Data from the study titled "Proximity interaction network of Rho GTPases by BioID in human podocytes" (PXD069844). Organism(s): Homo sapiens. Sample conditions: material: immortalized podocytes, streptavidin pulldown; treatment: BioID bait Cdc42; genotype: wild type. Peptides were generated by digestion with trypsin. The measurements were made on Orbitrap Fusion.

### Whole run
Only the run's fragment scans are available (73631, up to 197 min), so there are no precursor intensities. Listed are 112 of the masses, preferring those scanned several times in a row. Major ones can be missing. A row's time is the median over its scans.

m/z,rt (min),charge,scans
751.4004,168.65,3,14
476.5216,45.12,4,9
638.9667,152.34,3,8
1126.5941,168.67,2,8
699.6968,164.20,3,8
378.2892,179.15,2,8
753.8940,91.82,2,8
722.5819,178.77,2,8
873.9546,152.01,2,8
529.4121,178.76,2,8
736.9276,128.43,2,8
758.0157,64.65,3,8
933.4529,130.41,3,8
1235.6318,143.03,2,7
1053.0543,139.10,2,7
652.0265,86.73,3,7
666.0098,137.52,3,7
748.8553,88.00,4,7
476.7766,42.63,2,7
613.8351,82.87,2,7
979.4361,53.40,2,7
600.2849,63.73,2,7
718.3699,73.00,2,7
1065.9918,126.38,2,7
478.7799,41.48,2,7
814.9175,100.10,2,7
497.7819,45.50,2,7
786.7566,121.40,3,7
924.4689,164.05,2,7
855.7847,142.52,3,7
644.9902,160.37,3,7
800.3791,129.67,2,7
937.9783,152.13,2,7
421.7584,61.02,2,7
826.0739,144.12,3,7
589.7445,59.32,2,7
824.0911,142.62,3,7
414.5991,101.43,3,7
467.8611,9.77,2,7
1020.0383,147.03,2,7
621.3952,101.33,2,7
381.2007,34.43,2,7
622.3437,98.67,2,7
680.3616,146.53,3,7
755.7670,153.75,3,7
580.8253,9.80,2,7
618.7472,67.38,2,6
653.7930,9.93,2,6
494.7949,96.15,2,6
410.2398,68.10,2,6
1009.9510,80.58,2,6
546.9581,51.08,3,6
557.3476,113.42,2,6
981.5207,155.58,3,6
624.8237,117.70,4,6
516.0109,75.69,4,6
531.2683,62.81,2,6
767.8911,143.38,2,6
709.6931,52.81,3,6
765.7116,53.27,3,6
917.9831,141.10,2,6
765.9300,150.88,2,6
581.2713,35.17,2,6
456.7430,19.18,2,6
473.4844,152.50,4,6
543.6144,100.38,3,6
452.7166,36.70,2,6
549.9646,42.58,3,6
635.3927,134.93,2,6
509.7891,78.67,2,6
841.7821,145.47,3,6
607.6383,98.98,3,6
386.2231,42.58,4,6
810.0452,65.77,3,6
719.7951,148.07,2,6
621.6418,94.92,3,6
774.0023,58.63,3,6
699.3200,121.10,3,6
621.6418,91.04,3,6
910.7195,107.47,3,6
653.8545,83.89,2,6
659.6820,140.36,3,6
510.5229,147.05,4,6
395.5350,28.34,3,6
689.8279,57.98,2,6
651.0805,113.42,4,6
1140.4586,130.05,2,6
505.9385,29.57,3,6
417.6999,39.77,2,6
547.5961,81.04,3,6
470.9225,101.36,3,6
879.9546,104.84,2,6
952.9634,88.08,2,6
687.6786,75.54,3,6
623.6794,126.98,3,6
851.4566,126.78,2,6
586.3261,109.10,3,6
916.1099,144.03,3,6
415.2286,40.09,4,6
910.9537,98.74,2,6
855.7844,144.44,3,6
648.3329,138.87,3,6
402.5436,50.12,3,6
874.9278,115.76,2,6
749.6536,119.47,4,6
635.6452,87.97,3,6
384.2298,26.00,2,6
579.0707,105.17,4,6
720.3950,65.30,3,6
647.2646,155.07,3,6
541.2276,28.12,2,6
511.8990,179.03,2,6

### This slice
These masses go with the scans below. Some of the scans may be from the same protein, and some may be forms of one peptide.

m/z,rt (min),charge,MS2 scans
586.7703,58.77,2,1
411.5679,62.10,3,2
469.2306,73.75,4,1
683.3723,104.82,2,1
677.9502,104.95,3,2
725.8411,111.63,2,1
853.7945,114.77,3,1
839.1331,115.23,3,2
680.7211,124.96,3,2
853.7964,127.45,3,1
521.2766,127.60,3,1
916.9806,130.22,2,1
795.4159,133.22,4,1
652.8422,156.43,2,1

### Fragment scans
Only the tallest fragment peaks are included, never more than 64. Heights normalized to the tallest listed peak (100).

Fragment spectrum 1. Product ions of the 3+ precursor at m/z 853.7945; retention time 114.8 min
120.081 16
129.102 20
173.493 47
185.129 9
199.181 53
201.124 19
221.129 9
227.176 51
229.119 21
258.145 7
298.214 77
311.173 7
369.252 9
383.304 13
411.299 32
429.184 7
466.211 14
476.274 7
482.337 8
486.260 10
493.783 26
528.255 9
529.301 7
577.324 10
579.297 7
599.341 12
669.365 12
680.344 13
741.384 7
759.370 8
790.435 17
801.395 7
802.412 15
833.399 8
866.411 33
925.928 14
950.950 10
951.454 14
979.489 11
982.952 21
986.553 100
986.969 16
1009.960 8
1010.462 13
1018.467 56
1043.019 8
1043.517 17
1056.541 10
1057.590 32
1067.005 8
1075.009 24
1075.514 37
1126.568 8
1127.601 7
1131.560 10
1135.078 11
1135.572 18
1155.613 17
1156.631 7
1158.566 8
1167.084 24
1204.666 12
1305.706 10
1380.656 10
What each peak is:
476.274 → y4
577.324 → y5
790.435 → y7
986.553 → y9
493.783 → y9(2+)
1057.590 → y10
529.301 → y10(2+)
1204.666 → y11
1305.706 → y12
229.119 → b2
486.260 → b5
599.341 → b6
1056.541 → b10
1155.613 → b11
129.102 → y1-H2O
669.365 → b13-H2O(2+)
201.124 → a2
258.145 → int TGV
311.173 → int K[Formyl]PG
369.252 → int VLK[Formyl]
120.081 → imm F
Top candidate: VETGVLK[Formyl]PGM[Oxidation]VVTFAPVNVTTEVK
Confidence: 80%
Source protein: Elongation factor 1-alpha 1 (EEF1A1, P68104) (or a close relative), if the peptide is right

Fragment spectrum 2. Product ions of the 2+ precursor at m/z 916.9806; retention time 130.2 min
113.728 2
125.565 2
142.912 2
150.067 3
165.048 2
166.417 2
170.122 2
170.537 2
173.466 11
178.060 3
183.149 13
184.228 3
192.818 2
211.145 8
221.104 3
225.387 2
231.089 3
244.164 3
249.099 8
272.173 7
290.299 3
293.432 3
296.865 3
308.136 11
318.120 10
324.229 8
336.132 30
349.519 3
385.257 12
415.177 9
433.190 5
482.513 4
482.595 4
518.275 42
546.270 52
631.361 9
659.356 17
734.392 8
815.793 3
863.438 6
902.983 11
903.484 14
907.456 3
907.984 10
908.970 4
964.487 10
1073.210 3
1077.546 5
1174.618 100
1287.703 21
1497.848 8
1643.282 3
What each peak is: none
Top candidate: unassigned

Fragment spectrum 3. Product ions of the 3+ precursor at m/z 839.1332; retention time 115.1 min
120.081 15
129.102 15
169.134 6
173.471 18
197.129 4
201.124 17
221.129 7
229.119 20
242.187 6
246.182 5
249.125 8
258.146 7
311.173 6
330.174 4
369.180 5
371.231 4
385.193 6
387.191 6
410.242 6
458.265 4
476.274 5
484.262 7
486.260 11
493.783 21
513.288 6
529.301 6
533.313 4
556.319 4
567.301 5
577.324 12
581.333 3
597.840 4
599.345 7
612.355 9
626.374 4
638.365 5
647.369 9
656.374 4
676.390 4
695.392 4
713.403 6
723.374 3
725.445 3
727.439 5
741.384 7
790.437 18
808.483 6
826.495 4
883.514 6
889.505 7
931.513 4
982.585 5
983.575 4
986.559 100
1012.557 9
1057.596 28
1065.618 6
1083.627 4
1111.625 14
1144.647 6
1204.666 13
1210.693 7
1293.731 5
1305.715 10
What each peak is:
246.182 → y2
476.274 → y4
577.324 → y5
676.390 → y6
790.437 → y7
889.505 → y8
986.559 → y9
493.783 → y9(2+)
1057.596 → y10
529.301 → y10(2+)
1204.666 → y11
1305.715 → y12
229.119 → b2
387.191 → b4
486.260 → b5
599.345 → b6
727.439 → b7
1012.557 → b10
1111.625 → b11
556.319 → b11(2+)
1210.693 → b12
656.374 → b13(2+)
129.102 → y1-H2O
458.265 → y4-H2O
369.180 → b4-H2O
581.333 → b6-H2O
1293.731 → b13-H2O
647.369 → b13-H2O(2+)
201.124 → a2
1083.627 → a11
169.134 → int PV-CO
197.129 → int PV
221.129 → int TF-CO
242.187 → int LK
249.125 → int TF
258.146 → int TGV
311.173 → int PVN
371.231 → int TGVL
385.193 → int PGMV
410.242 → int PVNV
484.262 → int PGMVV
120.081 → imm F
Top candidate: VETGVLKPGMVVTFAPVNVTTEVK
Confidence: 99%
Source protein: Elongation factor 1-alpha 1 (EEF1A1, P68104) (or a close relative)

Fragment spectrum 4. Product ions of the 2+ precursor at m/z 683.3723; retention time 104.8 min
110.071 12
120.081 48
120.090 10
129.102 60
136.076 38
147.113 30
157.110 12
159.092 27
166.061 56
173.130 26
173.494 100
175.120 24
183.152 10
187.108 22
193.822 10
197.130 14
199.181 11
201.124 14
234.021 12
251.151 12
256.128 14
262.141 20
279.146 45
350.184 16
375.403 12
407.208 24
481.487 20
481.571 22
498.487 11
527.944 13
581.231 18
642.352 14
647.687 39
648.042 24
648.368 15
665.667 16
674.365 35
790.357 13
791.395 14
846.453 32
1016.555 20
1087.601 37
What each peak is:
147.113 → y1
262.141 → y2
846.453 → y8
1016.555 → y10
1087.601 → y11
166.061 → b1
279.146 → b2
350.184 → b3
407.208 → b4
129.102 → y1-H2O
251.151 → a2
674.365 → parent-H2O(2+)
110.071 → imm H
Top candidate: [Formyl]-HLAGLGLTEAIDK
Confidence: 85%
Source protein: Serpin H1 (SERPINH1, P50454)

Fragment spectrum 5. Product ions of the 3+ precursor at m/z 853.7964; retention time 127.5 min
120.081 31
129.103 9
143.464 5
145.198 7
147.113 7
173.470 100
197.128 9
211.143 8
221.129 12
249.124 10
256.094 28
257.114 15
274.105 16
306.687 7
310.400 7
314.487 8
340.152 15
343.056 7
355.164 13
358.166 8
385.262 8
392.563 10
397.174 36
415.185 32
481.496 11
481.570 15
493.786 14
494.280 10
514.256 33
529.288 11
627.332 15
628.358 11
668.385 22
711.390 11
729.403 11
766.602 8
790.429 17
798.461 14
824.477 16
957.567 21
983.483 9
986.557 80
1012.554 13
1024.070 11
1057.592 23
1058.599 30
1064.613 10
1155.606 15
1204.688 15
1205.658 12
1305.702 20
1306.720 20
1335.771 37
What each peak is:
147.113 → y1
790.429 → y7
986.557 → y9
493.786 → y9(2+)
1057.592 → y10
529.288 → y10(2+)
1305.702 → y12
257.114 → b2
358.166 → b3
415.185 → b4
514.256 → b5
627.332 → b6
1155.606 → b11
129.103 → y1-H2O
340.152 → b3-H2O
397.174 → b4-H2O
120.081 → imm F
1058.599 → y10 iso1
Top candidate: [Formyl]-VETGVLKPGM[Oxidation]VVTFAPVNVTTEVK
Confidence: 40%
Source protein: Elongation factor 1-alpha 1 (EEF1A1, P68104) (or a close relative), if the peptide is right

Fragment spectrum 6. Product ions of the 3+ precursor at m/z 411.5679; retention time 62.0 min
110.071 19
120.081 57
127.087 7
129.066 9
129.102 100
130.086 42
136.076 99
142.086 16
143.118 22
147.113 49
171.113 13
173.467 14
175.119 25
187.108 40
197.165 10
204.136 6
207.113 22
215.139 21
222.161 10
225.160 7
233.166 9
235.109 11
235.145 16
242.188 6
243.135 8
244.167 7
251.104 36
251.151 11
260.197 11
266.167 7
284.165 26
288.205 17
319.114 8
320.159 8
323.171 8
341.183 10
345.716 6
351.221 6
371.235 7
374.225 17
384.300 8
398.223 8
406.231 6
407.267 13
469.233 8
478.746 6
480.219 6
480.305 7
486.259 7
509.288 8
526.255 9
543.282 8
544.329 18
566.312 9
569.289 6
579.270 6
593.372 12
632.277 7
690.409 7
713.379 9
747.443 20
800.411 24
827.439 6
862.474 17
What each peak is:
147.113 → y1
260.197 → y2
407.267 → y3
204.136 → y3(2+)
593.372 → y4
690.409 → y5
345.716 → y5(2+)
747.443 → y6
374.225 → y6(2+)
862.474 → y7
242.188 → b2
371.235 → b3
486.259 → b4
543.282 → b5
129.102 → y1-H2O
130.086 → y1-NH3
225.160 → b2-NH3
469.233 → b4-NH3
526.255 → b5-NH3
478.746 → b8-NH3(2+)
341.183 → int GPK[Carboxymethyl]
120.081 → imm F
Top candidate: KLEDGPK[Carboxymethyl]FLK
Confidence: 75%
Source protein: Elongation factor 1-alpha 1 (EEF1A1, P68104) (or a close relative), if the peptide is right

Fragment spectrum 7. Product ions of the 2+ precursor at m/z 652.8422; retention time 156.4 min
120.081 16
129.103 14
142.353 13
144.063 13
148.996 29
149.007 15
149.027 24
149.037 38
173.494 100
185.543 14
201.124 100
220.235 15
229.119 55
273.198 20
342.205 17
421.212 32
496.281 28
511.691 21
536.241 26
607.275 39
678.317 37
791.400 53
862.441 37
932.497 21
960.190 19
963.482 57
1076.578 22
What each peak is:
421.212 → y3
536.241 → y4
607.275 → y5
678.317 → y6
791.400 → y7
862.441 → y8
963.482 → y9
1076.578 → y10
229.119 → b2
342.205 → b3
129.103 → y1-H2O
496.281 → b5-H2O
201.124 → a2
Top candidate: DILTAIAADLC[Carboxymethyl]K
Confidence: 99%
Source protein: Aldehyde dehydrogenase family 3 member A2 (ALDH3A2, P51648)

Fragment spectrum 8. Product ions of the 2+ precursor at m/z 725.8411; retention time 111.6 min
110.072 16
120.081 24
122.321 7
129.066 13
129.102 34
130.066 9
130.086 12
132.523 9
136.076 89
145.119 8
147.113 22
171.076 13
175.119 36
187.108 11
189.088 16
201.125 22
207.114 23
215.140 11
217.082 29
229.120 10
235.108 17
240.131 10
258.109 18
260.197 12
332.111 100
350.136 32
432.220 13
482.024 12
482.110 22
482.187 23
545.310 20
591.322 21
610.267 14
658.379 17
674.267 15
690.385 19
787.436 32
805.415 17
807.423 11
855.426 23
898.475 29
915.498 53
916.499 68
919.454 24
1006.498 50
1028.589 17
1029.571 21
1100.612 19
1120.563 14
What each peak is:
147.113 → y1
260.197 → y2
591.322 → y5
690.385 → y6
805.415 → y7
919.454 → y8
1006.498 → y9
217.082 → b2
332.111 → b3
129.102 → y1-H2O
130.086 → y1-NH3
189.088 → a2
Top candidate: TDDLSNDVC[Carboxymethyl]AVLK
Confidence: 99%
Source protein: Serine/threonine-protein kinase N2 (PKN2, Q16513)
Probable second peptide in the scan: YADALQEIIQER (2+), giving y1 175.119, b2 235.108, b3 350.136, y3 432.220, y6 787.436, y7 915.498

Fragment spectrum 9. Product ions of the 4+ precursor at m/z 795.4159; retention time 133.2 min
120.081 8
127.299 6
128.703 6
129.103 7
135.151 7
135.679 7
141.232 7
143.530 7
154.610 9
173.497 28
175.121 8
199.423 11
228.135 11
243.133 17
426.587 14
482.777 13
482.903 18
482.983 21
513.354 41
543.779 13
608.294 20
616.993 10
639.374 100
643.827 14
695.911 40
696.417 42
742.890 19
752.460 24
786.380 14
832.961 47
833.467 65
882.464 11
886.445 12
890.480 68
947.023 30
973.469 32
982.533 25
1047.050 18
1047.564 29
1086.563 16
What each peak is:
175.121 → y1
513.354 → y4
639.374 → y11(2+)
426.587 → y11(3+)
695.911 → y12(2+)
752.460 → y13(2+)
832.961 → y14(2+)
890.480 → y15(2+)
947.023 → y16(2+)
982.533 → y17(2+)
1047.050 → y18(2+)
973.469 → b10
1086.563 → b11
543.779 → b11(2+)
608.294 → b12(2+)
643.827 → b13(2+)
243.133 → int LE
696.417 → y12(2+) iso1
833.467 → y14(2+) iso1
Top candidate: KDGNAS[Formyl]GTTLLEALDC[Carboxymethyl]ILPPTRPTDKPLR
Confidence: 20%
Other contenders: KDGNASGT[Formyl]TLLEALDC[Carboxymethyl]ILPPTRPTDKPLR (prob. 5%); KDGNASGTT[Formyl]LLEALDC[Carboxymethyl]ILPPTRPTDKPLR (prob. 5%)
Localization is not certain.
Source protein: Elongation factor 1-alpha 1 (EEF1A1, P68104) (or a close relative), if the peptide is right

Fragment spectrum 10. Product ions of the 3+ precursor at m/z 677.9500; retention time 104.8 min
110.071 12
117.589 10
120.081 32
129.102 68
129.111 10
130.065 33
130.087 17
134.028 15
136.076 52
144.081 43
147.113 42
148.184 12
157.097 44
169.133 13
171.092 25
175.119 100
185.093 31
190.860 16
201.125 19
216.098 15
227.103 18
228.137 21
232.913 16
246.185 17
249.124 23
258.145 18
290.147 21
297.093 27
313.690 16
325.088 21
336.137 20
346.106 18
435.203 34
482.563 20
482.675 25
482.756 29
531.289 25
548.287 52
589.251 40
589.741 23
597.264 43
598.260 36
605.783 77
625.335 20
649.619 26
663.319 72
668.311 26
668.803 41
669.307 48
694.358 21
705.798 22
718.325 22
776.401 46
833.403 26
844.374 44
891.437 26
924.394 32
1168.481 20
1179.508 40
What each peak is:
175.119 → y1
336.137 → y2
435.203 → y3
548.287 → y4
663.319 → y5
776.401 → y6
891.437 → y7
705.798 → y11(2+)
924.394 → y14(2+)
185.093 → b2
346.106 → b3
157.097 → a2
136.076 → imm Y
Top candidate: SPC[Carboxymethyl]YIDKDC[Carboxymethyl]DLDIVC[Carboxymethyl]R
Confidence: 99%
Source protein: Aldehyde dehydrogenase family 3 member A2 (ALDH3A2, P51648)

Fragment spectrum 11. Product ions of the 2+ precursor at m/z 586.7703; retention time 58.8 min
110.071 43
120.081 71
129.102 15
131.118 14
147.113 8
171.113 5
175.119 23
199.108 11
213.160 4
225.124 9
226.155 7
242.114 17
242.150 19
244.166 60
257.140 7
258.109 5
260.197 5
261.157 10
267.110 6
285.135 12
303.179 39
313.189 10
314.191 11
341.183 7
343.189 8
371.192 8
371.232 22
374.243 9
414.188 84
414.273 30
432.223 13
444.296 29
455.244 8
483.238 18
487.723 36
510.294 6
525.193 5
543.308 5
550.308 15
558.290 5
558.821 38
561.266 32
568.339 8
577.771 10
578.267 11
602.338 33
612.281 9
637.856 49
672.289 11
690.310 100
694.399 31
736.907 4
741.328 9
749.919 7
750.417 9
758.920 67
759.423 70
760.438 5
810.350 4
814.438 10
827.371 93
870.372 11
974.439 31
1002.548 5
What each peak is:
175.119 → y1
303.179 → y2
432.223 → y3
561.266 → y4
612.281 → b4
741.328 → b5
870.372 → b6
577.771 → parent-H2O(2+)
578.267 → parent-NH3(2+)
Top candidate: REYYEEQR
Confidence: 90%
Source protein: Unique cartilage matrix-associated protein (UCMA, Q8WVF2)

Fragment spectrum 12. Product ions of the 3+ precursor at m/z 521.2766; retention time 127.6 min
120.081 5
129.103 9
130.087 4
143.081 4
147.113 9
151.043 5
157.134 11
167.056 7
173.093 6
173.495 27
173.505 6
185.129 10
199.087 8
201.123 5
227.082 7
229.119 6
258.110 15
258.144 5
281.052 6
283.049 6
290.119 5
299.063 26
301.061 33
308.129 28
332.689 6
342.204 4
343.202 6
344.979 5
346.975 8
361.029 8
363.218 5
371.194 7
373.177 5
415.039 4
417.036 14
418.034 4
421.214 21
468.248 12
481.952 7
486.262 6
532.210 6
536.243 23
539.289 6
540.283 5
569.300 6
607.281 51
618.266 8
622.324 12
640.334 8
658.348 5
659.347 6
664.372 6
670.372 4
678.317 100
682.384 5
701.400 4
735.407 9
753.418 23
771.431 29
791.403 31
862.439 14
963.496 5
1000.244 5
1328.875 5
Against scan 7, the neutral mass is about 257.14 Da heavier. Shared peaks include scan 7's y3, y4, y5, y6, y7, y8 and y9. Shifted by that mass: scan 7's b2 to 486.262 (b4 here).
What each peak is:
147.113 → y1
308.129 → y2
421.214 → y3
536.243 → y4
607.281 → y5
678.317 → y6
791.403 → y7
862.439 → y8
963.496 → y9
258.144 → b2
373.177 → b3
486.262 → b4
771.431 → b7
129.103 → y1-H2O
130.087 → y1-NH3
290.119 → y2-H2O
468.248 → b4-H2O
682.384 → b6-H2O
753.418 → b7-H2O
143.081 → int AA
157.134 → int AI-CO
173.093 → int TA
185.129 → int AI
201.123 → int DI-CO
229.119 → int DI
258.110 → int AAD
342.204 → int DIL
371.194 → int IAAD
Top candidate: EKDILTAIAADLC[Carboxymethyl]K
Confidence: 99%
Source protein: Aldehyde dehydrogenase family 3 member A2 (ALDH3A2, P51648)

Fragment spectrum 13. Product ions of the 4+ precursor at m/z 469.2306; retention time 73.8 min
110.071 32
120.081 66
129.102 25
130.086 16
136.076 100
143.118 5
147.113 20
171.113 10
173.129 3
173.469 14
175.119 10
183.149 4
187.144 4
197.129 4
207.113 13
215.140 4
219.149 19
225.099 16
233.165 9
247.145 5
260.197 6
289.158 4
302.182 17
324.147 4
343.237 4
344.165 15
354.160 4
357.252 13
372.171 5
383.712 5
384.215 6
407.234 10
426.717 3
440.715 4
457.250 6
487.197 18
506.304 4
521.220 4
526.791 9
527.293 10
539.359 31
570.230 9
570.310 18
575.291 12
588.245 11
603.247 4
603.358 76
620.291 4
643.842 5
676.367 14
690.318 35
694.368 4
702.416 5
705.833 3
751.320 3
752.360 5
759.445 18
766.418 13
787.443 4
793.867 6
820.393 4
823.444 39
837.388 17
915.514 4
What each peak is:
147.113 → y1
260.197 → y2
187.144 → y3(2+)
787.443 → y6
915.514 → y7
526.791 → y8(2+)
570.310 → y9(2+)
643.842 → y10(2+)
694.368 → y11(2+)
225.099 → b2
372.171 → b3
487.197 → b4
588.245 → b5
751.320 → b12(2+)
129.102 → y1-H2O
130.086 → y1-NH3
354.160 → b3-H2O
570.230 → b5-H2O
344.165 → a3
110.071 → imm H
120.081 → imm F
527.293 → y8(2+) iso1
Top candidate: HSFDTFSHQRPC[Carboxymethyl]LLK
Confidence: 99%
Source protein: Aldehyde dehydrogenase family 3 member A2 (ALDH3A2, P51648)

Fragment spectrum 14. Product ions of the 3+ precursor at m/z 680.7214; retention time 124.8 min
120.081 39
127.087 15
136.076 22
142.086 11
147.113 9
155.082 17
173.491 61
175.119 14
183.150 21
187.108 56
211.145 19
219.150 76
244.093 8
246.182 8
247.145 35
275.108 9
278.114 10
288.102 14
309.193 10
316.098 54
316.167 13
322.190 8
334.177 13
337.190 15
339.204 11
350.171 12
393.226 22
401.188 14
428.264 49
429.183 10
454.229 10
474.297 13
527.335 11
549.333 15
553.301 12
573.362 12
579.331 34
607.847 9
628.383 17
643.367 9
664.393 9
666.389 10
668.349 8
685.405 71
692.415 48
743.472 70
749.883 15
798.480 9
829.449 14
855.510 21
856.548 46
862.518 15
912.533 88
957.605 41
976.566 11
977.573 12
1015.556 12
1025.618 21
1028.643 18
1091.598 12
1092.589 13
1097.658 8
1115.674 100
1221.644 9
What each peak is:
175.119 → y1
428.264 → y4
527.335 → y5
628.383 → y6
685.405 → y7
798.480 → y8
855.510 → y9
912.533 → y10
1025.618 → y11
211.145 → b2
666.389 → b6
829.449 → b7
1015.556 → b8
183.150 → a2
339.204 → int PLQ
553.301 → int PLQDV
136.076 → imm Y
Top candidate: LPLQDVYK[Carboxymethyl]IGGIGTVPVGR
Confidence: 75%
Source protein: Elongation factor 1-alpha 1 (EEF1A1, P68104) (or a close relative), if the peptide is right

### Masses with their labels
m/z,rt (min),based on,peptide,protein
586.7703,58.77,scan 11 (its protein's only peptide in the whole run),REYYEEQR,UCMA (rests on one peptide)
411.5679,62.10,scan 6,KLEDGPK[Carboxymethyl]FLK (uncertain),"EEF1A1 (or a close relative), if the peptide is right"
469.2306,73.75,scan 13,HSFDTFSHQRPC[Carboxymethyl]LLK,ALDH3A2
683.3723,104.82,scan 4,[Formyl]-HLAGLGLTEAIDK,SERPINH1
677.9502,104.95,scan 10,SPC[Carboxymethyl]YIDKDC[Carboxymethyl]DLDIVC[Carboxymethyl]R,ALDH3A2
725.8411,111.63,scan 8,TDDLSNDVC[Carboxymethyl]AVLK,PKN2
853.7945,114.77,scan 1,VETGVLK[Formyl]PGM[Oxidation]VVTFAPVNVTTEVK (uncertain),"EEF1A1 (or a close relative), if the peptide is right"
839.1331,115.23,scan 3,VETGVLKPGMVVTFAPVNVTTEVK,EEF1A1 (or a close relative)
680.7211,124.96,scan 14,LPLQDVYK[Carboxymethyl]IGGIGTVPVGR (uncertain),"EEF1A1 (or a close relative), if the peptide is right"
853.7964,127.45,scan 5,[Formyl]-VETGVLKPGM[Oxidation]VVTFAPVNVTTEVK (only a guess),"EEF1A1 (or a close relative), if the peptide is right"
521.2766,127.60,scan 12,EKDILTAIAADLC[Carboxymethyl]K,ALDH3A2
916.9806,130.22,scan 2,unassigned,-
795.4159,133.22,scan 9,KDGNAS[Formyl]GTTLLEALDC[Carboxymethyl]ILPPTRPTDKPLR (only a guess),"EEF1A1 (or a close relative), if the peptide is right"
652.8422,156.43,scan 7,DILTAIAADLC[Carboxymethyl]K,ALDH3A2

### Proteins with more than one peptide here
- Scans 7, 10, 12 and 13: 4 peptides of Aldehyde dehydrogenase family 3 member A2 (ALDH3A2, P51648). These scans cover residues 38-51, 212-227 and 414-428 of its 485 residues.